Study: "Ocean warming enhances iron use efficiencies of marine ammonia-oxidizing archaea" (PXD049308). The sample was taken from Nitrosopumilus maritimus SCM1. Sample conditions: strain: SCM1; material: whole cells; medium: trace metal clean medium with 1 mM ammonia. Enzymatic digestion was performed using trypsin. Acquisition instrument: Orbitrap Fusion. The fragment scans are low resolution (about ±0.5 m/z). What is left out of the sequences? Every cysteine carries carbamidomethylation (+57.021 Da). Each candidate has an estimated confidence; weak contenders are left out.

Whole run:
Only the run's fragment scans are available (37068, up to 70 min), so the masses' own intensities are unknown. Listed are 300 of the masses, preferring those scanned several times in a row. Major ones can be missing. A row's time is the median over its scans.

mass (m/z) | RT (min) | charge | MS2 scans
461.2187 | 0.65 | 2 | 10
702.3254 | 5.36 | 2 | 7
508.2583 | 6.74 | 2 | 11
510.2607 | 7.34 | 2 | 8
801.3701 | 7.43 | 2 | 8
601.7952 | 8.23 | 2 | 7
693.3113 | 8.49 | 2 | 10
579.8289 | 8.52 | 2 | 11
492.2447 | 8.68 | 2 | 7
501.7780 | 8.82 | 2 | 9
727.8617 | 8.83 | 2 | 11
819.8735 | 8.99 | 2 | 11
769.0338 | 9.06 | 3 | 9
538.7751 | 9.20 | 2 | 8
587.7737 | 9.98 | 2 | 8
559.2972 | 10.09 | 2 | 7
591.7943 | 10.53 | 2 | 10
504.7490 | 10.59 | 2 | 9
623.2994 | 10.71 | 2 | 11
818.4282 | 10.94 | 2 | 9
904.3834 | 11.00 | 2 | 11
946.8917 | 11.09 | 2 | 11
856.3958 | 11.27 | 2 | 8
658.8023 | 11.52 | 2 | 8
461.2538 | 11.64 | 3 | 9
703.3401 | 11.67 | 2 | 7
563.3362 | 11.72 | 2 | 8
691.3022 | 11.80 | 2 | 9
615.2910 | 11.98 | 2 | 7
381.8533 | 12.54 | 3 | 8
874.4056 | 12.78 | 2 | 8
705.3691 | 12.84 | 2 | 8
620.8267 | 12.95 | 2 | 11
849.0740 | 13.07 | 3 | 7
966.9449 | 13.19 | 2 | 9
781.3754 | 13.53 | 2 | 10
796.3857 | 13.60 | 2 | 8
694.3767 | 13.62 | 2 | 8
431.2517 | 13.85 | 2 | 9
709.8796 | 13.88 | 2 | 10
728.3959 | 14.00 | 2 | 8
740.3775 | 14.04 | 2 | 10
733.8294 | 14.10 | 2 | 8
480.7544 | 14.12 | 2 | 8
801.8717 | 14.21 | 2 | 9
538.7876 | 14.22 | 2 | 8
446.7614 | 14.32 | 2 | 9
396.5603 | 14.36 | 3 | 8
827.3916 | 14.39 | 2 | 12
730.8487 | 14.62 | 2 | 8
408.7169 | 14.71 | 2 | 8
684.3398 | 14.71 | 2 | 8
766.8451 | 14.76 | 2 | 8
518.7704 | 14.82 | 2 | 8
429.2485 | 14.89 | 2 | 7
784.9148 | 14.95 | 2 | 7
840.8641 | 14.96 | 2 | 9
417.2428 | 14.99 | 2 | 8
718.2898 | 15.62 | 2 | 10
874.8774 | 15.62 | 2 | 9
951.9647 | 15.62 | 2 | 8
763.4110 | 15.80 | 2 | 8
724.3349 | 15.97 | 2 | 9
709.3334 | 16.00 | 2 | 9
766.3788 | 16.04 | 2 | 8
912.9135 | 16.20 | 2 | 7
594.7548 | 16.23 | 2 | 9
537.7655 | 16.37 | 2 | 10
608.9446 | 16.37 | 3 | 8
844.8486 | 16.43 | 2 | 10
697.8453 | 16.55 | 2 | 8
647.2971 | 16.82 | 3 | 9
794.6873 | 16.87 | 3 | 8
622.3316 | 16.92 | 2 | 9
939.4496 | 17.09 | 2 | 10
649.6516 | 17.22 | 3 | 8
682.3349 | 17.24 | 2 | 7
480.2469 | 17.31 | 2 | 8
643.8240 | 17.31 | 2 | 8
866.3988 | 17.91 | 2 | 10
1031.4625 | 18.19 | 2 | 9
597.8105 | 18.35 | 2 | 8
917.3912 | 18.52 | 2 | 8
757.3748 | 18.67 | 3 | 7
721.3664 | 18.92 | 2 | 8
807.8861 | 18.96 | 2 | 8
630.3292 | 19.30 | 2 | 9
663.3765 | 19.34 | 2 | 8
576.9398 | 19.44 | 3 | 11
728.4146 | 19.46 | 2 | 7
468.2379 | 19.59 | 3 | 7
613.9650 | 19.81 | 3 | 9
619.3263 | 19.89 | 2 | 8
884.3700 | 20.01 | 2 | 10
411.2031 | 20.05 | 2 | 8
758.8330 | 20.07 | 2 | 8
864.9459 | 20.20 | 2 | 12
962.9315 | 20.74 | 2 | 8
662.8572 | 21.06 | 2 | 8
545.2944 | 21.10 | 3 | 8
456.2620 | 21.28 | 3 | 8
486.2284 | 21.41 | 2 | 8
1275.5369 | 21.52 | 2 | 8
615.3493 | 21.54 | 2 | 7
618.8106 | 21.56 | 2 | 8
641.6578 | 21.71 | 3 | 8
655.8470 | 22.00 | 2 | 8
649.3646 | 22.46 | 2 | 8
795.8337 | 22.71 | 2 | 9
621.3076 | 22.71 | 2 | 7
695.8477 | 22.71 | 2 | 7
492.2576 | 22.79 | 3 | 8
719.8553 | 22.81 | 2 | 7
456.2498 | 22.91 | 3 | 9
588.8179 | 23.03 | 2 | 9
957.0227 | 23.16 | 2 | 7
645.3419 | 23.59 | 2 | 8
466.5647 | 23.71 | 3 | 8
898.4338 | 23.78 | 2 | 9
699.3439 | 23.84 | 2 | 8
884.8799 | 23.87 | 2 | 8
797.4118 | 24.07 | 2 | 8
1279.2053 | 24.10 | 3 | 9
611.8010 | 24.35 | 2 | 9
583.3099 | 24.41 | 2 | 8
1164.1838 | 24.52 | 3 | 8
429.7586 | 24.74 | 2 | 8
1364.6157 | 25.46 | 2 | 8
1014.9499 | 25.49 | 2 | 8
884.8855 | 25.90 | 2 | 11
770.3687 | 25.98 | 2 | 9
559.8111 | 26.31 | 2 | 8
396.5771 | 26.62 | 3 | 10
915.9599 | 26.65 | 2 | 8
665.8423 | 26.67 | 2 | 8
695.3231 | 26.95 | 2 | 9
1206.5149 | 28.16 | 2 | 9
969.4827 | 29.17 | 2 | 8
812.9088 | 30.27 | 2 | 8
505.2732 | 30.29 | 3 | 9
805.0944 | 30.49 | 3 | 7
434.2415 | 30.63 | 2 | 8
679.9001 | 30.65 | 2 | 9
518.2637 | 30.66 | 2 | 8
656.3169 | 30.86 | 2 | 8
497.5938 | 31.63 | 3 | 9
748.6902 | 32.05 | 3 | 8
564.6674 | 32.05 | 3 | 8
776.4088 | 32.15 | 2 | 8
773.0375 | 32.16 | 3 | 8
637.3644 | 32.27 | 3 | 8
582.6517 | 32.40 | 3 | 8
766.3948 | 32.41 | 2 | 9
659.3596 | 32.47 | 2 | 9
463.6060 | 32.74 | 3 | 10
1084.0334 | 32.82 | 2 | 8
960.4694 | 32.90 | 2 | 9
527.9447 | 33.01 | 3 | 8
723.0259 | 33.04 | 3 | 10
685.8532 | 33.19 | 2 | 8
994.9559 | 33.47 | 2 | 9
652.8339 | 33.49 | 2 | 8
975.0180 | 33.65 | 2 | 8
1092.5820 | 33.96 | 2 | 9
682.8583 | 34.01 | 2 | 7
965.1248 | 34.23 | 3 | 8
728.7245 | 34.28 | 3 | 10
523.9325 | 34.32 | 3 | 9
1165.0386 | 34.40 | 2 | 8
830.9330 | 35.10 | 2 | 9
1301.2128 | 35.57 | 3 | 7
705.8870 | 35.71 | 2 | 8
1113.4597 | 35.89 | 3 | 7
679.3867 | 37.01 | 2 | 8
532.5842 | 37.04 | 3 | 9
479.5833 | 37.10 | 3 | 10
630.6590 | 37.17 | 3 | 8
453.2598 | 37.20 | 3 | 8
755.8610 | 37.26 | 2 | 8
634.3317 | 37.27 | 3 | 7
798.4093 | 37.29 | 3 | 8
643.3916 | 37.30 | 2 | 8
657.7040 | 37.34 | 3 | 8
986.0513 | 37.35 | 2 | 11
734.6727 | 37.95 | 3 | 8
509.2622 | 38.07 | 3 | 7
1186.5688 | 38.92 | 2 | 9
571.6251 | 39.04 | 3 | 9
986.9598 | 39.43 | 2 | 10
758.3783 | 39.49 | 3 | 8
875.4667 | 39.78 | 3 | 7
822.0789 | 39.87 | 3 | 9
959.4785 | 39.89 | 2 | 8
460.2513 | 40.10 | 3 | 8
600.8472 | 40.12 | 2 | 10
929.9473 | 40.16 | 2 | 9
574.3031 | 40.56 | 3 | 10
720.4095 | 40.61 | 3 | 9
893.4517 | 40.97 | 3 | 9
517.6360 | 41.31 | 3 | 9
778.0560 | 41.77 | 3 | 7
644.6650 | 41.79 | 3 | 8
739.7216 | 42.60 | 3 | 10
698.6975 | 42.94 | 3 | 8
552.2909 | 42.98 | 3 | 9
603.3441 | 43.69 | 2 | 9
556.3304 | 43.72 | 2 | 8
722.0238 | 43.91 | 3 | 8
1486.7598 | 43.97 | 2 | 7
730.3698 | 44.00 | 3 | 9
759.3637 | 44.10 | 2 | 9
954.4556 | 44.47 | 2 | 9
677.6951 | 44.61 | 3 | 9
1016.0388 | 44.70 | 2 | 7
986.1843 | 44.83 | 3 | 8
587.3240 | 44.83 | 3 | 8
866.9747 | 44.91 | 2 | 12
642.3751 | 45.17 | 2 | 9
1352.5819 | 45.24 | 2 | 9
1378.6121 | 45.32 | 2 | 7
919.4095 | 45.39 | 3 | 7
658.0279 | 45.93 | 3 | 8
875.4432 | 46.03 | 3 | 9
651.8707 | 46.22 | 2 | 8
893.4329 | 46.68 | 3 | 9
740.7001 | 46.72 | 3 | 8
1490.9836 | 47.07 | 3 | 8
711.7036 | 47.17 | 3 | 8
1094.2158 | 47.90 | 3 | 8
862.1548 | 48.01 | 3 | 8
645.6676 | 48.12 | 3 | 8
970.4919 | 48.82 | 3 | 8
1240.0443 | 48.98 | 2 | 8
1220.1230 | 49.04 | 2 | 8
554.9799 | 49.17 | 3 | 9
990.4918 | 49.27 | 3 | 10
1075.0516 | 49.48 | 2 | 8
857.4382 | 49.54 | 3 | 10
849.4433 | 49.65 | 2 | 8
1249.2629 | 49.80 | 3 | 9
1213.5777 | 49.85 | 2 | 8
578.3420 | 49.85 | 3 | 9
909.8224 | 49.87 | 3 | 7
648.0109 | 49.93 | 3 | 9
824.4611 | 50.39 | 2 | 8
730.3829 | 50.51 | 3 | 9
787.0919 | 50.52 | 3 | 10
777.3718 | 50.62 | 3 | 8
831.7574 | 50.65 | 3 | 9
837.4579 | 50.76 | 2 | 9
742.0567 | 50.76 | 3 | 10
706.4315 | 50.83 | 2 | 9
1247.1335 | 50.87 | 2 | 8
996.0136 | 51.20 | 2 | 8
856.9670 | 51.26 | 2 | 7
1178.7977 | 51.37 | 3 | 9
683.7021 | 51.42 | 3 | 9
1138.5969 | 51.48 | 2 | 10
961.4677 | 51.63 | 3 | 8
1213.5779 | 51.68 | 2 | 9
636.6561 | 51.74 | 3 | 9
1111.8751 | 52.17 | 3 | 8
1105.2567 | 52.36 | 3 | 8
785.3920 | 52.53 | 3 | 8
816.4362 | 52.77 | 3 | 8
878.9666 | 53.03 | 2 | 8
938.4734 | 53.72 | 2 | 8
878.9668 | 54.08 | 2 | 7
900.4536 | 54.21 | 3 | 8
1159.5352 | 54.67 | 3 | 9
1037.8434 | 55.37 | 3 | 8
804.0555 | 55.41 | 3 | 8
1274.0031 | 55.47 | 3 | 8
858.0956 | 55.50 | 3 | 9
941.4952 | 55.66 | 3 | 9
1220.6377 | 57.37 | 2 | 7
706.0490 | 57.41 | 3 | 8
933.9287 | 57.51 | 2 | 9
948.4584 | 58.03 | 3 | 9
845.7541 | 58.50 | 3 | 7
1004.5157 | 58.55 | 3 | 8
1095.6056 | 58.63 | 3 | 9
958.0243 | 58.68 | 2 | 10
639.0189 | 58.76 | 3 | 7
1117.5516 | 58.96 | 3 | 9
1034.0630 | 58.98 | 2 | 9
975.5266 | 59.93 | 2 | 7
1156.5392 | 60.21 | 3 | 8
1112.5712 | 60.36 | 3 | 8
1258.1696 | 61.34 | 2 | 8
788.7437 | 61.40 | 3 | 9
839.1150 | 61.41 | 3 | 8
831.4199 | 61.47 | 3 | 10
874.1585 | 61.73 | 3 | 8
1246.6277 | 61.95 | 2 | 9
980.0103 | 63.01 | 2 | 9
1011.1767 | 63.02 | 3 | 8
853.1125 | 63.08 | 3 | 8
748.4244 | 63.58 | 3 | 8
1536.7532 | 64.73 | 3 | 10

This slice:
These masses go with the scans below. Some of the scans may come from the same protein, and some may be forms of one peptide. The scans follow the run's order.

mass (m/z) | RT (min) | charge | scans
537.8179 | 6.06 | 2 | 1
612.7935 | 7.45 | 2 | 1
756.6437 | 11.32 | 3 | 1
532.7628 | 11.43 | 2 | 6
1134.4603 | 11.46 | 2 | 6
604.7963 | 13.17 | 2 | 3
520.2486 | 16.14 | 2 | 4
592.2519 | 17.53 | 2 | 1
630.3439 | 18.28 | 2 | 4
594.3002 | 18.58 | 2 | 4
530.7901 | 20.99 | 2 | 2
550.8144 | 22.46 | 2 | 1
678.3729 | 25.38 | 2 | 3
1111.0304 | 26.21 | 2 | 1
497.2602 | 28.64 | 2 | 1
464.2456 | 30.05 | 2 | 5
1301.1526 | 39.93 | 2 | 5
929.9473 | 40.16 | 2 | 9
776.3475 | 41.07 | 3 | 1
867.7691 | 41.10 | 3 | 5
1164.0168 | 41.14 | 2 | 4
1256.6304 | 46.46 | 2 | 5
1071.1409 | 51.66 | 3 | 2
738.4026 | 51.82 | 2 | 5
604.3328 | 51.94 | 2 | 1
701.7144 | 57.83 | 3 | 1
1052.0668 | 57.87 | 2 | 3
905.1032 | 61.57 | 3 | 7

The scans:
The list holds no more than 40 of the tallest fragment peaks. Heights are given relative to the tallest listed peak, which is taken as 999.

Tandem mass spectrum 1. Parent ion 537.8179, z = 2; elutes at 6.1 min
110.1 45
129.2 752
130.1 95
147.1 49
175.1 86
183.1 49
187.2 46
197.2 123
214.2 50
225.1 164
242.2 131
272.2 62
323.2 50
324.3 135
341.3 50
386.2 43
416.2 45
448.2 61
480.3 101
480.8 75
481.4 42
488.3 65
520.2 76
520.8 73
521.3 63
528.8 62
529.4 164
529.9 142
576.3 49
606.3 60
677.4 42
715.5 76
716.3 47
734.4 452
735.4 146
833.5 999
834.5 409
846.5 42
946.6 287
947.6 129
Identified fragments: 833.5 (y8); 734.4 (y7); 834.5 (y8 isotope); 946.6 (y9); 225.1 (b2-NH3); 735.4 (y7 isotope); 324.3 (b3-NH3); 242.2 (b2); 947.6 (y9 isotope); 175.1 (y1); 528.8 (parent-H2O++); 323.2 (b3-H2O); 214.2 (a2); 341.3 (b3); 576.3 (y5); 677.4 (y6)
Possible sequences:
* KIVGTNSSLR, 99%
From: Ribosomal protein S30 (Nmar_1387, A9A3M1)

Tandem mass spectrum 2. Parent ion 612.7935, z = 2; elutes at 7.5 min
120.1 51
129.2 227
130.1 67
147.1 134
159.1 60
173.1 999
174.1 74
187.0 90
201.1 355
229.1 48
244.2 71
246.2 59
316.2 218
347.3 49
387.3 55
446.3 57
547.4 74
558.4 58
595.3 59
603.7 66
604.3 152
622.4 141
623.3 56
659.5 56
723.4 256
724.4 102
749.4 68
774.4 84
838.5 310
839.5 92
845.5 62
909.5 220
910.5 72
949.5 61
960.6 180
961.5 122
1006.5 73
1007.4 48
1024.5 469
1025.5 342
Identified fragments: 173.1 (a2); 1024.5 (y10); 201.1 (b2); 1025.5 (y10 isotope); 838.5 (y8); 723.4 (y7); 129.2 (y1-H2O); 909.5 (y9); 316.2 (b3); 622.4 (y6); 147.1 (y1); 724.4 (y7 isotope); 839.5 (y8 isotope); 547.4 (y5-H2O); 1006.5 (y10-H2O); 910.5 (y9 isotope); 246.2 (y2); 446.3 (y9-H2O++); 623.3 (y6 isotope); 387.3 (b4); 347.3 (y3); 229.1 (y2-NH3)
Possible sequences:
* SLDADTGM(ox)ATVK, 99%
From: Iron-sulfur cluster carrier protein (Nmar_1234, A9A1F1)

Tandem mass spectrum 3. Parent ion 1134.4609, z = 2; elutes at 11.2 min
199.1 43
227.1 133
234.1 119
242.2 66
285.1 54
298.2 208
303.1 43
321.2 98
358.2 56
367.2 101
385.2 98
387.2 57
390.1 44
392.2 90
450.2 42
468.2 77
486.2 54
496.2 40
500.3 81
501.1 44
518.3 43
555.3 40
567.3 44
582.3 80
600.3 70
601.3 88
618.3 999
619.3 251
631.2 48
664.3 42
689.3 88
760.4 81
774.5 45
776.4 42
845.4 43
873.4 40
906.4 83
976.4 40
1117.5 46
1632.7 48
Identified fragments: 618.3 (y6); 619.3 (y6 isotope); 234.1 (y2); 321.2 (y3); 392.2 (y4); 601.3 (y6-NH3); 689.3 (y7); 760.4 (b6); 500.3 (b4); 600.3 (y6-H2O); 242.2 (b2); 1632.7 (b15-H2O); 631.2 (b5); 303.1 (y3-H2O); 776.4 (y8); 976.4 (b8)
Possible sequences:
* LQEEMESEGSNEESAPEASTN, 99%
From: Iron-sulfur cluster carrier protein (Nmar_1234, A9A1F1)

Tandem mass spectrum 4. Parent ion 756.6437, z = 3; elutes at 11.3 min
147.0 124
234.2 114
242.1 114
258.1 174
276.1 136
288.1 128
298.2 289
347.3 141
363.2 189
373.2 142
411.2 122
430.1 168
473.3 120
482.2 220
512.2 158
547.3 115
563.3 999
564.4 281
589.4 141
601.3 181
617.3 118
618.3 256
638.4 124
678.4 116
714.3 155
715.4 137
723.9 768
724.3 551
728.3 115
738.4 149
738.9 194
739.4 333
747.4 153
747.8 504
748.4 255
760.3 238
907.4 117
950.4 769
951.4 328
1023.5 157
Same neutral mass as scan 3, in a different charge state and at about the same time. Shared peaks include that scan's b2, b6, y2 and y6.
Identified fragments: 618.3 (y6); 760.3 (b6); 482.2 (b4-H2O); 601.3 (y6-NH3); 234.2 (y2); 242.1 (b2)
Possible sequences:
* LQEEMESEGSNEESAPEASTN, 60%
From: Iron-sulfur cluster carrier protein (Nmar_1234, A9A1F1), if the peptide is right

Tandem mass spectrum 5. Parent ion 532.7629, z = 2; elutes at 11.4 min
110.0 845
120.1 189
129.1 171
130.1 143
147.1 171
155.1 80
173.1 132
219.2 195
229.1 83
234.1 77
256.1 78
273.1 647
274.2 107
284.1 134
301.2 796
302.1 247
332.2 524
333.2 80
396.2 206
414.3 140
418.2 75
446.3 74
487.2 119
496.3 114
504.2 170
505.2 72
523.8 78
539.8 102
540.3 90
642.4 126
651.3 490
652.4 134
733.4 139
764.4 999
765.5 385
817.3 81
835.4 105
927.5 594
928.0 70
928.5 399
Identified fragments: 764.4 (y8); 301.2 (b2); 273.1 (a2); 927.5 (y9); 332.2 (y4); 651.3 (y7); 765.5 (y8 isotope); 396.2 (b3-H2O); 120.1 (F immonium); 147.1 (y1); 129.1 (y1-H2O); 504.2 (y6); 414.3 (b3); 733.4 (b6); 284.1 (b2-NH3); 652.4 (y7 isotope); 487.2 (y6-NH3); 523.8 (parent-H2O++); 505.2 (y6 isotope)
Possible sequences:
* HYIFGDGGAK, 99%
From: Iron-sulfur cluster carrier protein (Nmar_1234, A9A1F1)

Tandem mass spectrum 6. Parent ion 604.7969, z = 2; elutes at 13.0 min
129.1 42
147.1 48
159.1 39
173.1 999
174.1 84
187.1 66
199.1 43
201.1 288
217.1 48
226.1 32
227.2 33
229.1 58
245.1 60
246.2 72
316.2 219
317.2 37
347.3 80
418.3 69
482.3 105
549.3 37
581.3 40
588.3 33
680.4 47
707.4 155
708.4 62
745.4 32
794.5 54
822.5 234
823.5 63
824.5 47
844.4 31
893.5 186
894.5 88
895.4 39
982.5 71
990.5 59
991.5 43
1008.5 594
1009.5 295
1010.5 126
Relative to scan 2, this peptide measures about 15.99 Da lighter. Shared peaks include scan 2's b2, b3, y1, y2 and y3. Shifted by that mass: scan 2's y7 to 707.4, y8 to 822.5, y9 to 893.5, y10 to 1008.5.
Identified fragments: 173.1 (a2); 1008.5 (y10); 1009.5 (y10 isotope); 201.1 (b2); 822.5 (y8); 316.2 (b3); 893.5 (y9); 707.4 (y7); 894.5 (y9 isotope); 347.3 (y3); 246.2 (y2); 418.3 (y4); 823.5 (y8 isotope); 708.4 (y7 isotope); 990.5 (y10-H2O); 229.1 (y2-NH3); 147.1 (y1); 129.1 (y1-H2O); 549.3 (y5); 588.3 (y6-H2O); 844.4 (b9-H2O)
Possible sequences:
* SLDADTGMATVK, 99%
From: Iron-sulfur cluster carrier protein (Nmar_1234, A9A1F1)

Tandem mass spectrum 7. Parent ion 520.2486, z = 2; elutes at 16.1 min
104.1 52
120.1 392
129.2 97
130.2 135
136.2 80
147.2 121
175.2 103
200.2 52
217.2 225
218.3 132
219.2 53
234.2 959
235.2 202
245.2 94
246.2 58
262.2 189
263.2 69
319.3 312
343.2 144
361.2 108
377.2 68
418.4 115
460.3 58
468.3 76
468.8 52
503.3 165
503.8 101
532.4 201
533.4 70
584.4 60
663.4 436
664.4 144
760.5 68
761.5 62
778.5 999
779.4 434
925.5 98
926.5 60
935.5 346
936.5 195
Identified fragments: 778.5 (y7); 234.2 (a2); 663.4 (y6); 779.4 (y7 isotope); 120.1 (F immonium); 319.3 (y3); 532.4 (y5); 262.2 (b2); 664.4 (y6 isotope); 130.2 (y1-NH3); 218.3 (y2); 147.2 (y1); 418.4 (y4); 925.5 (y8); 129.2 (y1-H2O); 245.2 (b2-NH3); 533.4 (y5 isotope); 377.2 (b3); 760.5 (y7-H2O); 926.5 (y8 isotope); 104.1 (M immonium); 200.2 (y2-H2O)
Possible sequences:
* NFDMNVTAK, 99%
From: Iron-sulfur cluster carrier protein (Nmar_1234, A9A1F1)

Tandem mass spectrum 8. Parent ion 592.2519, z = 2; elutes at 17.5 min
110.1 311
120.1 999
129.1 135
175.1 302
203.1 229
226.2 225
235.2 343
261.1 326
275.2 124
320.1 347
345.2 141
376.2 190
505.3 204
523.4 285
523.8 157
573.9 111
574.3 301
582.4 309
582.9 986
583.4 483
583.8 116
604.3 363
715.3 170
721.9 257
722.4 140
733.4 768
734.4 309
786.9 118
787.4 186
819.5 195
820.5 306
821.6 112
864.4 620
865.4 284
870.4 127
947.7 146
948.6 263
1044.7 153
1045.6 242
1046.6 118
Identified fragments: 120.1 (F immonium); 733.4 (y6); 864.4 (y7); 583.4 (parent-H2O++); 604.3 (y5); 320.1 (b3); 261.1 (y2); 734.4 (y6 isotope); 865.4 (y7 isotope); 505.3 (y4); 376.2 (y3); 715.3 (y6-H2O); 129.1 (y1-H2O)
Possible sequences:
* DGFMEVEDNK, 99%
From: Iron-sulfur cluster carrier protein (Nmar_1234, A9A1F1)

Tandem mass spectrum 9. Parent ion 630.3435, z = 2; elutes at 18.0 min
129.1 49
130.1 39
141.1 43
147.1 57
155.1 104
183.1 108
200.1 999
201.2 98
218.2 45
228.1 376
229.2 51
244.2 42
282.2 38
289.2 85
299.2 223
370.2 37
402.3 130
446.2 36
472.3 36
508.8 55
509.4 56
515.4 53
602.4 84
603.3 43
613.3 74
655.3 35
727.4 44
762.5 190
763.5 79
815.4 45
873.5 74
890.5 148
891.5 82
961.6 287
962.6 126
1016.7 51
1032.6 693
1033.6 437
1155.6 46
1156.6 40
Identified fragments: 200.1 (a2); 1032.6 (y10); 1033.6 (y10 isotope); 228.1 (b2); 961.6 (y9); 299.2 (b3); 762.5 (y7); 890.5 (y8); 402.3 (y4); 962.6 (y9 isotope); 289.2 (y3); 602.4 (y6); 891.5 (y8 isotope); 763.5 (y7 isotope); 873.5 (y8-NH3); 147.1 (y1); 515.4 (y5); 129.1 (y1-H2O); 218.2 (y2); 727.4 (b7-H2O); 603.3 (y6 isotope); 282.2 (b3-NH3); 370.2 (b4); 472.3 (y9-H2O++)
Possible sequences:
* NIAAQCSILAAK, 99%
From: Iron-sulfur cluster carrier protein (Nmar_1234, A9A1F1)

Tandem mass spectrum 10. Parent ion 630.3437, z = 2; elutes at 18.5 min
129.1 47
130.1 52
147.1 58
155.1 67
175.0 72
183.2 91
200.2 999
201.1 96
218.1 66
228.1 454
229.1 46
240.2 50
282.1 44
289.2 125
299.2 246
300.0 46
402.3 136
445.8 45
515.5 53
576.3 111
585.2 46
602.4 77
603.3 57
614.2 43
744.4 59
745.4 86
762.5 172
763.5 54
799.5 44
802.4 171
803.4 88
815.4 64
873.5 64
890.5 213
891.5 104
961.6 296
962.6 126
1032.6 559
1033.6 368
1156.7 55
Same precursor as scan 9 and at about the same time. The peaks in common include scan 9's y3, y4, y5, y6, y7, y8, y9 and y10.
Identified fragments: 200.2 (a2); 1032.6 (y10); 228.1 (b2); 1033.6 (y10 isotope); 961.6 (y9); 299.2 (b3); 890.5 (y8); 762.5 (y7); 402.3 (y4); 962.6 (y9 isotope); 289.2 (y3); 891.5 (y8 isotope); 745.4 (b7 or y7-NH3); 602.4 (y6); 218.1 (y2); 873.5 (y8-NH3); 744.4 (y7-H2O); 147.1 (y1); 763.5 (y7 isotope); 515.5 (y5); 130.1 (y1-NH3); 129.1 (y1-H2O); 445.8 (y8++); 282.1 (b3-NH3)
Possible sequences:
* NIAAQCSILAAK, 99%
From: Iron-sulfur cluster carrier protein (Nmar_1234, A9A1F1)

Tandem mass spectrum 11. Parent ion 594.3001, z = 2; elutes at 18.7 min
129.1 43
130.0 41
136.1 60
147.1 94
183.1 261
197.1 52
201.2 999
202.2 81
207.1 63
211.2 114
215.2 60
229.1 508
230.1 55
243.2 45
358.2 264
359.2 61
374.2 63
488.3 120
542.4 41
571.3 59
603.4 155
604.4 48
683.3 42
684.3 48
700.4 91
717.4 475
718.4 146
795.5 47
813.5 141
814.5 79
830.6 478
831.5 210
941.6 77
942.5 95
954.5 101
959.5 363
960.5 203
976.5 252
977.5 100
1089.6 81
Identified fragments: 201.2 (a2); 229.1 (b2); 830.6 (y7); 717.4 (y6); 959.5 (y8); 358.2 (b3); 831.5 (y7 isotope); 960.5 (y8 isotope); 603.4 (y5); 718.4 (y6 isotope); 813.5 (y7-NH3); 488.3 (y4); 211.2 (b2-H2O); 942.5 (y8-NH3); 147.1 (y1); 700.4 (b6); 941.6 (y8-H2O); 374.2 (y3); 604.4 (y5 isotope); 243.2 (y2-NH3); 129.1 (y1-H2O); 683.3 (b6-NH3)
Possible sequences:
* DLELNDNNLK, 99%
From: Iron-sulfur cluster carrier protein (Nmar_1234, A9A1F1)

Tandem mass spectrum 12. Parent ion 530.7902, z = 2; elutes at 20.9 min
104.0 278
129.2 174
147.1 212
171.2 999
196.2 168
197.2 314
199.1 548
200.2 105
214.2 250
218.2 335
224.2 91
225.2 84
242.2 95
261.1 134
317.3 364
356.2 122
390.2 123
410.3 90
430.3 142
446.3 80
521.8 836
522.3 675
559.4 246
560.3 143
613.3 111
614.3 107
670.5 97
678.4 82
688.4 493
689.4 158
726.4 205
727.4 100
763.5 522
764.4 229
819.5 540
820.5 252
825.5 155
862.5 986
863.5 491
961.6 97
Identified fragments: 171.2 (a2); 862.5 (y8); 521.8 (parent-H2O++); 199.1 (b2); 763.5 (y7); 863.5 (y8 isotope); 317.3 (y3); 104.0 (M immonium); 559.4 (y5-H2O); 764.4 (y7 isotope); 147.1 (y1); 726.4 (b7-H2O); 129.2 (y1-H2O); 727.4 (b7-H2O isotope); 961.6 (y9); 446.3 (y4)
Possible sequences:
* VVVGEMELGK, 98%
From: Peptidase (Nmar_0467, A9A177)

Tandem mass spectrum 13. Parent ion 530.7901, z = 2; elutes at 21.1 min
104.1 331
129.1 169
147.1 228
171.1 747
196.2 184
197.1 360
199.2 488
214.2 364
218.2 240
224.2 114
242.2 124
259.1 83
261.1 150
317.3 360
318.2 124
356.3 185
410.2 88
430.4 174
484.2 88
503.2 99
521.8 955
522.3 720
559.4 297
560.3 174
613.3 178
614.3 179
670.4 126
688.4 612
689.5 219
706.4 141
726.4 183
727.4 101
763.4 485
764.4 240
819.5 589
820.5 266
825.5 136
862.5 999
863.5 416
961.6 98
Same precursor as scan 12 and at about the same time. The peaks in common include that scan's b2, y1, y3, y7, y8 and y9.
Identified fragments: 862.5 (y8); 521.8 (parent-H2O++); 171.1 (a2); 199.2 (b2); 763.4 (y7); 863.5 (y8 isotope); 317.3 (y3); 104.1 (M immonium); 559.4 (y5-H2O); 764.4 (y7 isotope); 147.1 (y1); 726.4 (b7-H2O); 129.1 (y1-H2O); 706.4 (y6); 727.4 (b7-H2O isotope); 961.6 (y9); 484.2 (b5)
Possible sequences:
* VVVGEMELGK, 99%
From: Peptidase (Nmar_0467, A9A177)

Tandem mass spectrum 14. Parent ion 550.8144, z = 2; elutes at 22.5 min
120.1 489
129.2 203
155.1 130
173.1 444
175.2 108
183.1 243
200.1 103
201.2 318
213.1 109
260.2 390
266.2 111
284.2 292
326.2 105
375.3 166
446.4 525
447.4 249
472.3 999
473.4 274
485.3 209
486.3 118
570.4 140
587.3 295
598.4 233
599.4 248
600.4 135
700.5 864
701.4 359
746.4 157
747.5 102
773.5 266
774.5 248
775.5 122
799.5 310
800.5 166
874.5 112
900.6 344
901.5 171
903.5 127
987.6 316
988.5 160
Identified fragments: 472.3 (y4); 700.5 (y6); 173.1 (a2); 260.2 (y2); 701.4 (y6 isotope); 900.6 (y8); 201.2 (b2); 987.6 (y9); 799.5 (y7); 587.3 (y5); 284.2 (b3-H2O); 473.4 (y4 isotope); 183.1 (b2-H2O); 129.2 (y1-H2O); 901.5 (y8 isotope); 800.5 (y7 isotope); 375.3 (y3); 988.5 (y9 isotope); 570.4 (y5-NH3)
Possible sequences:
* LSTVIDPDLK, 99%
From: Iron-sulfur cluster carrier protein (Nmar_1234, A9A1F1)

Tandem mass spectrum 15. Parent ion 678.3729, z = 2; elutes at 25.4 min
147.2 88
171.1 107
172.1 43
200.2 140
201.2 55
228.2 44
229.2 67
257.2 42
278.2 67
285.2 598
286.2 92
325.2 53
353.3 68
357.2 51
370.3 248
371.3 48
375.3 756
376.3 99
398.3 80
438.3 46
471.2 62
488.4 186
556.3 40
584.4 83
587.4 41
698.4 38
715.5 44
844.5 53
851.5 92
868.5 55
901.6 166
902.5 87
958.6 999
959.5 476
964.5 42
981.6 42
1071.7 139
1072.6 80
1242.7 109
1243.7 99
Identified fragments: 958.6 (y9); 375.3 (y3); 285.2 (b3); 959.5 (y9 isotope); 370.3 (a4); 488.4 (y4); 901.6 (y8); 1071.7 (y10); 1242.7 (y12); 171.1 (b2); 376.3 (y3 isotope); 1243.7 (y12 isotope); 851.5 (b9-NH3); 147.2 (y1); 902.5 (y8 isotope); 584.4 (y11-H2O++); 1072.6 (y10 isotope); 398.3 (b4); 278.2 (y2); 868.5 (b9); 844.5 (y7); 357.2 (y3-H2O); 438.3 (b5-NH3); 715.5 (y6); 981.6 (b10); 964.5 (b10-NH3); 257.2 (a3); 587.4 (y5); 698.4 (y6-NH3)
Possible sequences:
* IGNIGGEQVLPMK, 99%
From: Peptidase (Nmar_0467, A9A177)

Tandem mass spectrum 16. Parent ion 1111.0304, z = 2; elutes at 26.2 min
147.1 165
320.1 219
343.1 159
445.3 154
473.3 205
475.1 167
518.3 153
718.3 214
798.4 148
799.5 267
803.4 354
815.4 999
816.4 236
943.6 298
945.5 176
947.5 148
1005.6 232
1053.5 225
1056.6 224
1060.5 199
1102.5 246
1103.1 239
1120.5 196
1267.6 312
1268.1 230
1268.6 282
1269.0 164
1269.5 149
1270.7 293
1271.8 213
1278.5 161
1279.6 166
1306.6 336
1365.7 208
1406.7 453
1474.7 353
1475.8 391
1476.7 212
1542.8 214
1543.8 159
Identified fragments: 815.4 (y8); 1406.7 (b12); 943.6 (y9); 816.4 (y8 isotope); 1053.5 (y19++); 1056.6 (y10); 320.1 (b3); 1542.8 (y14); 718.3 (y7); 147.1 (y1); 1278.5 (b11); 1543.8 (y14 isotope); 518.3 (y5); 798.4 (y8-NH3)
Possible sequences:
* DGFMEVEDNKLQPAESNGLK, 90%
From: Iron-sulfur cluster carrier protein (Nmar_1234, A9A1F1)

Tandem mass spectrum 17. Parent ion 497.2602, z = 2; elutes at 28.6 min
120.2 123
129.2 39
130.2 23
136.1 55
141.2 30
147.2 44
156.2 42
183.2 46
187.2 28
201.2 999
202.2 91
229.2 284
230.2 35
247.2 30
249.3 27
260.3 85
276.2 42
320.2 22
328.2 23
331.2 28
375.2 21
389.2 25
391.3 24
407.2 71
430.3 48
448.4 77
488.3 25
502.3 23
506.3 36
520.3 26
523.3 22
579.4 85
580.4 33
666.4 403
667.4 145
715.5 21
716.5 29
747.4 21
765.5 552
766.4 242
Identified fragments: 201.2 (a2); 765.5 (y7); 666.4 (y6); 229.2 (b2); 766.4 (y7 isotope); 667.4 (y6 isotope); 579.4 (y5); 260.3 (y2); 448.4 (y4); 147.2 (y1); 129.2 (y1-H2O); 580.4 (y5 isotope); 488.3 (parent-H2O++); 391.3 (y3); 328.2 (b3); 747.4 (y7-H2O)
Possible sequences:
* DIVSMGMIK, 99%
From: Iron-sulfur cluster carrier protein (Nmar_1234, A9A1F1)

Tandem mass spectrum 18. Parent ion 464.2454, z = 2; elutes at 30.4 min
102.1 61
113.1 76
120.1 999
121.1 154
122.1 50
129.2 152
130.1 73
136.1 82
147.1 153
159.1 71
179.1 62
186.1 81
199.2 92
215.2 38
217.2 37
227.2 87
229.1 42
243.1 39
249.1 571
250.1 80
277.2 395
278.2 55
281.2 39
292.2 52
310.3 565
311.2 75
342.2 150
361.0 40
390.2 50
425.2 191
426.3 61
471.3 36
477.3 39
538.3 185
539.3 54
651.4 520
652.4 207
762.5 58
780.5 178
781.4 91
Identified fragments: 249.1 (a2); 310.3 (y2); 651.4 (y5); 277.2 (b2); 652.4 (y5 isotope); 425.2 (y3); 538.3 (y4); 780.5 (y6); 147.1 (y1); 129.2 (y1-H2O); 781.4 (b6); 136.1 (Y immonium); 426.3 (y3 isotope); 762.5 (y6-H2O); 539.3 (y4 isotope); 292.2 (y2-H2O); 390.2 (b3)
Possible sequences:
* FELLDYK, 99%
From: Peptidase (Nmar_0467, A9A177)

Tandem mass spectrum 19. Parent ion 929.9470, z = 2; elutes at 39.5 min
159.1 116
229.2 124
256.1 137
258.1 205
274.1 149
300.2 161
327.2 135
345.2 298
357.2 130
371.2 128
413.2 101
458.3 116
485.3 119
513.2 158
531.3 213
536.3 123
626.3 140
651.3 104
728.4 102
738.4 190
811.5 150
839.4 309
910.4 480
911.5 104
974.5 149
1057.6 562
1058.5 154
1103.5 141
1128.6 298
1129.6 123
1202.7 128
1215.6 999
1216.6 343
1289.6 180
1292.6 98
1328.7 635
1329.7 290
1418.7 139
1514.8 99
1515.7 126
Identified fragments: 1215.6 (y13); 1328.7 (y14); 1057.6 (y11); 910.4 (y10); 1216.6 (y13 isotope); 839.4 (y9); 1128.6 (y12); 345.2 (b4); 1329.7 (y14 isotope); 531.3 (b5); 738.4 (y8); 513.2 (b5-H2O); 1058.5 (y11 isotope); 274.1 (b3); 1103.5 (b11-H2O); 626.3 (b6-H2O); 256.1 (b3-H2O); 327.2 (b4-H2O); 536.3 (y6); 1129.6 (y12 isotope); 159.1 (W immonium); 651.3 (y7); 911.5 (y10 isotope); 1514.8 (y15)
Possible sequences:
* SSVAWLSAFATSDSGTSGK, 99%
From: Peptidase (Nmar_0467, A9A177)

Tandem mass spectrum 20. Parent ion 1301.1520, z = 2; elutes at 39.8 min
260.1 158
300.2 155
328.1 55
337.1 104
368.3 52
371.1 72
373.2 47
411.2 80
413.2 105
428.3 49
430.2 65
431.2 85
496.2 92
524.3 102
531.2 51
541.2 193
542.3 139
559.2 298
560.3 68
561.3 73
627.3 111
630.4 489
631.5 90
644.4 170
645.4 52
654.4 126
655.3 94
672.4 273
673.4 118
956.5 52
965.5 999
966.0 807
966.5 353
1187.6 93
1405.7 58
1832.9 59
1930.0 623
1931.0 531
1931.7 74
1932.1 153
Identified fragments: 965.5 (y18++); 1930.0 (y18); 1931.0 (y18 isotope); 630.4 (y5); 559.2 (b5); 672.4 (b6); 541.2 (b5-H2O); 644.4 (a6); 260.1 (y2); 300.2 (b3); 654.4 (b6-H2O); 673.4 (b6 isotope); 413.2 (b4-H2O); 631.5 (y5 isotope); 431.2 (b4); 560.3 (b5 isotope); 1832.9 (y17); 1405.7 (y13); 956.5 (y18-H2O++); 531.2 (a5); 428.3 (y3-H2O)
Possible sequences:
* EGIMQIPPTTQGTSSSNEIPSWIK, 90%
From: Peptidase (Nmar_0467, A9A177)

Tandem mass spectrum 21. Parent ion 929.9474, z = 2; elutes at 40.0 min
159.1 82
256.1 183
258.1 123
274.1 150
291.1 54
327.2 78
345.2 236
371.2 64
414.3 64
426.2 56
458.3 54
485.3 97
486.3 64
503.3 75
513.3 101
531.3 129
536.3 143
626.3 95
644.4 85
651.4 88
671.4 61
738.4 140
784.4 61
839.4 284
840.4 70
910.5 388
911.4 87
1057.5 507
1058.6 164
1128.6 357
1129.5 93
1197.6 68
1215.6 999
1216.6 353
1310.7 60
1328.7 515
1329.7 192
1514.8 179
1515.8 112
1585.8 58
Same precursor as scan 19. Recurring here: that scan's y8, y9, y10, y11, y12, y13, y14 and y15.
Identified fragments: 1215.6 (y13); 1328.7 (y14); 1057.5 (y11); 910.5 (y10); 1128.6 (y12); 1216.6 (y13 isotope); 839.4 (y9); 345.2 (b4); 1329.7 (y14 isotope); 256.1 (b3-H2O); 1514.8 (y15); 1058.6 (y11 isotope); 274.1 (b3); 536.3 (y6); 738.4 (y8); 531.3 (b5); 1515.8 (y15 isotope); 513.3 (b5-H2O); 626.3 (b6-H2O); 1129.5 (y12 isotope); 651.4 (y7); 911.4 (y10 isotope); 644.4 (b6); 159.1 (W immonium); 327.2 (b4-H2O); 503.3 (a5); 840.4 (y9 isotope); 1197.6 (y13-H2O); 784.4 (b8-H2O); 1310.7 (y14-H2O); 1585.8 (y16); 291.1 (y3)
Possible sequences:
* SSVAWLSAFATSDSGTSGK, 99%
From: Peptidase (Nmar_0467, A9A177)

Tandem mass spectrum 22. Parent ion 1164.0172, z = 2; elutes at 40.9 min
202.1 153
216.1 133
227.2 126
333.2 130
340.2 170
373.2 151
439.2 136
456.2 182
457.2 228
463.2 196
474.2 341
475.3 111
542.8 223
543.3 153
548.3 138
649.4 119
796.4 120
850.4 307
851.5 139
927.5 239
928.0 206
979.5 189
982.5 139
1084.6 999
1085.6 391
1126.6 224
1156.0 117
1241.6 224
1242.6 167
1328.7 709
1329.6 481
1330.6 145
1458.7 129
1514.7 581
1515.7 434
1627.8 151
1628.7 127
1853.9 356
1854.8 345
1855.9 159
Identified fragments: 1328.7 (y11); 1514.7 (y12); 1329.6 (y11 isotope); 1515.7 (y12 isotope); 1853.9 (y15); 1854.8 (y15 isotope); 474.2 (b5); 850.4 (y7); 927.5 (y15++); 457.2 (b5-NH3); 1126.6 (y9); 1241.6 (y10); 979.5 (y8); 456.2 (b5-H2O); 1242.6 (y10 isotope); 543.3 (a6); 202.1 (b2); 373.2 (b4); 1627.8 (y13); 982.5 (b9-NH3); 851.5 (y7 isotope); 548.3 (y4); 333.2 (y2); 1628.7 (y13 isotope); 796.4 (b8-NH3); 649.4 (y5); 475.3 (b5 isotope)
Possible sequences:
* NSGNTPELWSDFESNTNTWK, 99%
From: Water stress and hypersensitive response domain-containing protein (Nmar_1703, A9A2S2)

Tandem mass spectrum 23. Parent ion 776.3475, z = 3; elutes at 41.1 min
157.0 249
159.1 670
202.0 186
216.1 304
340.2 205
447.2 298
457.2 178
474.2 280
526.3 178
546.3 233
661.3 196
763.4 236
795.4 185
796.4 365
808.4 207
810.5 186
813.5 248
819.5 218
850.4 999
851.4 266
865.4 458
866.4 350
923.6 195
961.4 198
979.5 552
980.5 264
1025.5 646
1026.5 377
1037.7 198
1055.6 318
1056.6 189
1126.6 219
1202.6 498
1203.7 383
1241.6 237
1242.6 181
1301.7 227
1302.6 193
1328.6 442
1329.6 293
The same neutral mass as scan 22, at another charge and at about the same time. Shared peaks include that scan's b2, b5, y7, y8, y9, y10 and y11.
Identified fragments: 850.4 (y7); 159.1 (W immonium); 979.5 (y8); 1328.6 (y11); 796.4 (b8-NH3); 1329.6 (y11 isotope); 474.2 (b5); 851.4 (y7 isotope); 980.5 (y8 isotope); 813.5 (b8); 1241.6 (y10); 763.4 (y6); 1126.6 (y9); 961.4 (y8-H2O); 202.0 (b2); 795.4 (b8-H2O); 1242.6 (y10 isotope); 457.2 (b5-NH3)
Possible sequences:
* NSGNTPELWSDFESNTNTWK, 90%
From: Water stress and hypersensitive response domain-containing protein (Nmar_1703, A9A2S2)

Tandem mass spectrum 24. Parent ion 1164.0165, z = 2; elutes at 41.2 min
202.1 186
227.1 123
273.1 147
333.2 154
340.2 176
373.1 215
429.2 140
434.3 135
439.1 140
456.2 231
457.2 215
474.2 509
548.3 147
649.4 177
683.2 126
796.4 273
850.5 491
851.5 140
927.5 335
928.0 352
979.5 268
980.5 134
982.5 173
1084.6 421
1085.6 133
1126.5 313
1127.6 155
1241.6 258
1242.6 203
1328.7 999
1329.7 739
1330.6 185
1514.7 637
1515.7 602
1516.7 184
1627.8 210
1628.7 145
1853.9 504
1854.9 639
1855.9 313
Same precursor as scan 22 and at about the same time. Shared peaks include that scan's y8, y9, y10, y11, y12, y13, y15 and y15++.
Identified fragments: 1328.7 (y11); 1329.7 (y11 isotope); 1854.9 (y15 isotope); 1514.7 (y12); 1515.7 (y12 isotope); 474.2 (b5); 1853.9 (y15); 850.5 (y7); 927.5 (y15++); 1126.5 (y9); 796.4 (b8-NH3); 979.5 (y8); 1241.6 (y10); 456.2 (b5-H2O); 373.1 (b4); 1627.8 (y13); 1242.6 (y10 isotope); 202.1 (b2); 649.4 (y5); 982.5 (b9-NH3); 1127.6 (y9 isotope); 333.2 (y2); 548.3 (y4); 1628.7 (y13 isotope); 851.5 (y7 isotope); 434.3 (y3); 980.5 (y8 isotope); 683.2 (b7-NH3)
Possible sequences:
* NSGNTPELWSDFESNTNTWK, 99%
From: Water stress and hypersensitive response domain-containing protein (Nmar_1703, A9A2S2)

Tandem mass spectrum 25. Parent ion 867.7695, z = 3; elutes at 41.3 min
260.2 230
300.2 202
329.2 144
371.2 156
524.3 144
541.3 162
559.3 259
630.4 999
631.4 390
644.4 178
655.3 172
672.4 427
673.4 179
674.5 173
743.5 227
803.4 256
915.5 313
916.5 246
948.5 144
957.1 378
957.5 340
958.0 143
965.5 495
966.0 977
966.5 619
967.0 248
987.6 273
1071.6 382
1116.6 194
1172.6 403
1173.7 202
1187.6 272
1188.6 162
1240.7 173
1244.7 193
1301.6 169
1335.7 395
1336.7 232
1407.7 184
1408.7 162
The same neutral mass as scan 20, at another charge, but 2 min later. Shared peaks include that scan's b3, b5, b6, y2, y5 and y18++.
Identified fragments: 630.4 (y5); 965.5 (y18++); 672.4 (b6); 631.4 (y5 isotope); 559.3 (b5); 260.2 (y2); 743.5 (y6); 300.2 (b3); 673.4 (b6 isotope); 644.4 (a6); 655.3 (b6-NH3); 541.3 (b5-H2O)
Possible sequences:
* EGIMQIPPTTQGTSSSNEIPSWIK, 90%
From: Peptidase (Nmar_0467, A9A177)

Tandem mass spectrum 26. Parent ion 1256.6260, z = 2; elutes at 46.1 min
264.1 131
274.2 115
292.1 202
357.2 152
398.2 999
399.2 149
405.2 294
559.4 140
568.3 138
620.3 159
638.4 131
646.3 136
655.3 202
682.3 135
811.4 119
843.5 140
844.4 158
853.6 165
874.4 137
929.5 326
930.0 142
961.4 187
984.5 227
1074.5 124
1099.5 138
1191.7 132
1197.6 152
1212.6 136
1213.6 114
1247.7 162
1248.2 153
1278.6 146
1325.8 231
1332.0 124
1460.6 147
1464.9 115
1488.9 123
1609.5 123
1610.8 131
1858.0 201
Identified fragments: 398.2 (y4); 929.5 (y17++); 405.2 (b3); 1325.8 (y12); 984.5 (y9); 292.1 (b2); 655.3 (b5 or y6); 1858.0 (y17 or b16); 853.6 (y8); 1247.7 (parent-H2O++); 399.2 (y4 isotope); 568.3 (b4); 1099.5 (y10); 1212.6 (y11); 638.4 (b5-NH3 or y6-NH3); 264.1 (a2); 1488.9 (y13); 811.4 (a7); 274.2 (b2-H2O); 1213.6 (y11 isotope)
Possible sequences:
* QYLYSPSGQYILDMVVQEPPGK, 99%
From: Peptidase (Nmar_0467, A9A177)

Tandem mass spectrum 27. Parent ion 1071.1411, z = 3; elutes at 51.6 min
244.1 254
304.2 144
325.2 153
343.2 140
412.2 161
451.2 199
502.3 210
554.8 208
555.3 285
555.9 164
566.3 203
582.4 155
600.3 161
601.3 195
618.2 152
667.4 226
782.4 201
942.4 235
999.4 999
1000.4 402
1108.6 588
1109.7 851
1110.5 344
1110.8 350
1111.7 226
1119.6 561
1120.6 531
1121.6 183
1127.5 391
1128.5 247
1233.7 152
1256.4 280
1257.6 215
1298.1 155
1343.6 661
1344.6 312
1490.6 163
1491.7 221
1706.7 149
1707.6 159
Identified fragments: 999.4 (y8); 1343.6 (y11); 1119.6 (b11); 1000.4 (y8 isotope); 1127.5 (y9); 1344.6 (y11 isotope); 1256.4 (y10); 244.1 (b2); 1128.5 (y9 isotope); 942.4 (y7); 667.4 (y5); 1257.6 (y10 isotope); 566.3 (y4); 782.4 (y6); 451.2 (y3); 601.3 (b6-NH3); 1490.6 (y12); 412.2 (b4-H2O); 600.3 (b6-H2O); 1707.6 (y14 isotope); 325.2 (b3-H2O); 618.2 (b6); 1706.7 (y14); 304.2 (y2); 343.2 (b3)
Possible sequences:
* ENVSTSPFSGIVSTVDTFSEQGCDTDFER, 99%
From: Peptidase (Nmar_0467, A9A177)

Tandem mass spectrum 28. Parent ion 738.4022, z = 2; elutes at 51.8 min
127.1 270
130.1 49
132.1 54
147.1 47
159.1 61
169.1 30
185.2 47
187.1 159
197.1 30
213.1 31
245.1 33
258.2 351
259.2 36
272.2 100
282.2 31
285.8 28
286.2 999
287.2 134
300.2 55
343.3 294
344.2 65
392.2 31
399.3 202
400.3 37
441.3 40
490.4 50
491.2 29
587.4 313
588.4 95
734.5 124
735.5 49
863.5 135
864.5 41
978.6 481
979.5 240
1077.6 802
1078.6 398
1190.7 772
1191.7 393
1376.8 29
Identified fragments: 286.2 (b2); 1077.6 (y9); 1190.7 (y10); 978.6 (y8); 1078.6 (y9 isotope); 1191.7 (y10 isotope); 258.2 (a2); 587.4 (y5); 343.3 (y3); 979.5 (y8 isotope); 399.3 (b3); 863.5 (y7); 734.5 (y6); 588.4 (y5 isotope); 159.1 (W immonium); 490.4 (y4); 130.1 (y1-NH3); 735.5 (y6 isotope); 147.1 (y1); 864.5 (y7 isotope); 400.3 (b3 isotope); 1376.8 (y11)
Possible sequences:
* VWIVDEFPFPVK, 99%
From: Peptidase (Nmar_0467, A9A177)

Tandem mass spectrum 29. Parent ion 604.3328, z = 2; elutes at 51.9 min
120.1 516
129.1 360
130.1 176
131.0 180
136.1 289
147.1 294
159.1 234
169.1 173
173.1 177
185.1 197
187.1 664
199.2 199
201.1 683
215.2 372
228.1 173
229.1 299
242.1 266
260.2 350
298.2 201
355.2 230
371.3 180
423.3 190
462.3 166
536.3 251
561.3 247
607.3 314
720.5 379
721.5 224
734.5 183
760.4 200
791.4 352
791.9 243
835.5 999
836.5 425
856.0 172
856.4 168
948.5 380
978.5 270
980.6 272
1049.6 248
Identified fragments: 835.5 (y7); 120.1 (F immonium); 836.5 (y7 isotope); 948.5 (y8); 720.5 (y6); 129.1 (y1-H2O); 260.2 (y2 or b3); 607.3 (y5); 147.1 (y1); 242.1 (b3-H2O); 536.3 (y4); 1049.6 (y9); 159.1 (b2); 355.2 (b4-H2O); 721.5 (y6 isotope); 371.3 (y3-H2O); 131.0 (a2)
Possible sequences:
* SATIDIAFEIK, 99%
From: Water stress and hypersensitive response domain-containing protein (Nmar_1703, A9A2S2)

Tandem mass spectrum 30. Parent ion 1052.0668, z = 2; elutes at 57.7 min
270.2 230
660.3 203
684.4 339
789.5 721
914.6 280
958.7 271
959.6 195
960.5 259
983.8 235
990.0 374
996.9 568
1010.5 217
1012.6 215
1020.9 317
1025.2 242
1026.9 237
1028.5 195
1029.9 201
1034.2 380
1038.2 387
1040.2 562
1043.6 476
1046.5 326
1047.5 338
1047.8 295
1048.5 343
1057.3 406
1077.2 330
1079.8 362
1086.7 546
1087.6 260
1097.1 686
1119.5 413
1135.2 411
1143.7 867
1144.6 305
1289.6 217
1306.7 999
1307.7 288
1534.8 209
Identified fragments: 1306.7 (y12); 1143.7 (y11); 789.5 (y7); 1086.7 (y10); 684.4 (b7); 1144.6 (y11 isotope); 1307.7 (y12 isotope); 1087.6 (y10 isotope); 960.5 (b9); 270.2 (b3); 1289.6 (y12-NH3); 1534.8 (y14)
Possible sequences:
* VGLLDADIYGPSIPLMLGMK, 90%
From: Iron-sulfur cluster carrier protein (Nmar_1234, A9A1F1)

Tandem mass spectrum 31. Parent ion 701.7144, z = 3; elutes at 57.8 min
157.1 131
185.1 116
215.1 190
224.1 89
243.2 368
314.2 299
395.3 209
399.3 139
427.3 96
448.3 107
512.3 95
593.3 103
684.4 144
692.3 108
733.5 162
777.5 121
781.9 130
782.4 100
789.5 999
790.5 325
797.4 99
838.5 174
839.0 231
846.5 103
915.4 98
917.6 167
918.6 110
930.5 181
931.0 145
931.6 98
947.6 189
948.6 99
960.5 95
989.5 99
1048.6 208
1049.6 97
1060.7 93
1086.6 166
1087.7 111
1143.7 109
The same neutral mass as scan 30, in a different charge state and at about the same time. Recurring here: scan 30's b7, b9, y7, y10 and y11.
Identified fragments: 789.5 (y7); 790.5 (y7 isotope); 395.3 (y7++); 917.6 (y17++); 1086.6 (y10); 684.4 (b7); 399.3 (b8++); 157.1 (b2); 1087.7 (y10 isotope); 1143.7 (y11); 692.3 (y6); 448.3 (y4); 989.5 (y9); 797.4 (b8); 960.5 (b9)
Possible sequences:
* VGLLDADIYGPSIPLMLGMK, 99%
From: Iron-sulfur cluster carrier protein (Nmar_1234, A9A1F1)

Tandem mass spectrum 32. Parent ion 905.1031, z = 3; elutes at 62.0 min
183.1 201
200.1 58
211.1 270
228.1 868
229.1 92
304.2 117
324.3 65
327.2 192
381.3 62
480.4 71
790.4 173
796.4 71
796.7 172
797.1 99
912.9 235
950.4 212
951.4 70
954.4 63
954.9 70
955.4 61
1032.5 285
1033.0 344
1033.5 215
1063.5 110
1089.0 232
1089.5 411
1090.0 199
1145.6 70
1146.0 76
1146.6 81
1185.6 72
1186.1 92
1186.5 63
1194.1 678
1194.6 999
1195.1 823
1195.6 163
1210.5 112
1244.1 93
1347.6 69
Identified fragments: 228.1 (b2); 1194.1 (y20++); 1032.5 (y17++); 211.1 (b2-NH3); 1089.0 (y18++); 950.4 (y7); 327.2 (b3); 790.4 (y6); 796.7 (y20+++); 304.2 (y2); 1210.5 (y9); 1063.5 (y8); 1244.1 (y21++); 951.4 (y7 isotope); 1145.6 (y19++); 1347.6 (y10); 954.4 (y15++); 200.1 (a2)
Possible sequences:
* LNVPIIGVVENMSHFICPNCDER, 99%
From: Iron-sulfur cluster carrier protein (Nmar_1234, A9A1F1)

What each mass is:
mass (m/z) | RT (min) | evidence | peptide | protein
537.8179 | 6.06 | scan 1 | KIVGTNSSLR | Ribosomal protein S30 (A9A3M1)
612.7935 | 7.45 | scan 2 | SLDADTGM(ox)ATVK | Iron-sulfur cluster carrier protein (A9A1F1)
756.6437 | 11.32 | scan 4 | LQEEMESEGSNEESAPEASTN (uncertain) | Iron-sulfur cluster carrier protein (A9A1F1), if the peptide is right
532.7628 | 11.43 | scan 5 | HYIFGDGGAK | Iron-sulfur cluster carrier protein (A9A1F1)
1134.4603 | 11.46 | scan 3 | LQEEMESEGSNEESAPEASTN | Iron-sulfur cluster carrier protein (A9A1F1)
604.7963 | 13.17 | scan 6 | SLDADTGMATVK | Iron-sulfur cluster carrier protein (A9A1F1)
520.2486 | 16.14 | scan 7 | NFDMNVTAK | Iron-sulfur cluster carrier protein (A9A1F1)
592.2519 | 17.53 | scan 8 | DGFMEVEDNK | Iron-sulfur cluster carrier protein (A9A1F1)
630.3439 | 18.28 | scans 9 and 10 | NIAAQCSILAAK | Iron-sulfur cluster carrier protein (A9A1F1)
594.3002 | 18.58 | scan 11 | DLELNDNNLK | Iron-sulfur cluster carrier protein (A9A1F1)
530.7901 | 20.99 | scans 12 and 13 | VVVGEMELGK | Peptidase (A9A177)
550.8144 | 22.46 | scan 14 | LSTVIDPDLK | Iron-sulfur cluster carrier protein (A9A1F1)
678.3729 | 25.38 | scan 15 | IGNIGGEQVLPMK | Peptidase (A9A177)
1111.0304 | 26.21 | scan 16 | DGFMEVEDNKLQPAESNGLK | Iron-sulfur cluster carrier protein (A9A1F1)
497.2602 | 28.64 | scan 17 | DIVSMGMIK | Iron-sulfur cluster carrier protein (A9A1F1)
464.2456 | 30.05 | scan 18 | FELLDYK | Peptidase (A9A177)
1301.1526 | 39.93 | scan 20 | EGIMQIPPTTQGTSSSNEIPSWIK | Peptidase (A9A177)
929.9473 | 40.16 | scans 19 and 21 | SSVAWLSAFATSDSGTSGK | Peptidase (A9A177)
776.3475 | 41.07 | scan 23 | NSGNTPELWSDFESNTNTWK | Water stress and hypersensitive response domain-containing protein (A9A2S2)
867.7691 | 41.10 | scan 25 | EGIMQIPPTTQGTSSSNEIPSWIK | Peptidase (A9A177)
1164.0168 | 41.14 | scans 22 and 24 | NSGNTPELWSDFESNTNTWK | Water stress and hypersensitive response domain-containing protein (A9A2S2)
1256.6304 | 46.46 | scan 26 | QYLYSPSGQYILDMVVQEPPGK | Peptidase (A9A177)
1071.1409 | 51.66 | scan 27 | ENVSTSPFSGIVSTVDTFSEQGCDTDFER | Peptidase (A9A177)
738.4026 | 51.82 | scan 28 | VWIVDEFPFPVK | Peptidase (A9A177)
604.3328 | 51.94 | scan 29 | SATIDIAFEIK | Water stress and hypersensitive response domain-containing protein (A9A2S2)
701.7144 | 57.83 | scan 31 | VGLLDADIYGPSIPLMLGMK | Iron-sulfur cluster carrier protein (A9A1F1)
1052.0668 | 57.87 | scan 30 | VGLLDADIYGPSIPLMLGMK | Iron-sulfur cluster carrier protein (A9A1F1)
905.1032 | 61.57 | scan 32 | LNVPIIGVVENMSHFICPNCDER | Iron-sulfur cluster carrier protein (A9A1F1)

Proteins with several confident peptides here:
- Scans 2, 3, 5, 6, 7, 8, 9, 10, 11, 14, 16, 17, 30, 31 and 32: 12 peptides of Iron-sulfur cluster carrier protein (Nmar_1234, A9A1F1). These scans cover residues 11-20, 22-40, 72-80, 86-97, 129-168, 257-289 and 338-370 of its 370 residues. Scan 4 may belong here too.
- Scans 12, 13, 15, 18, 19, 20, 21, 25, 26, 27 and 28: 8 peptides of Peptidase (Nmar_0467, A9A177). These scans cover residues 77-86, 107-125, 138-150, 177-188, 206-241, 314-335 and 417-440 of its 473 residues.
- Scans 22, 23, 24 and 29: 2 peptides of Water stress and hypersensitive response domain-containing protein (Nmar_1703, A9A2S2). These scans cover residues 64-74 and 139-158 of its 184 residues.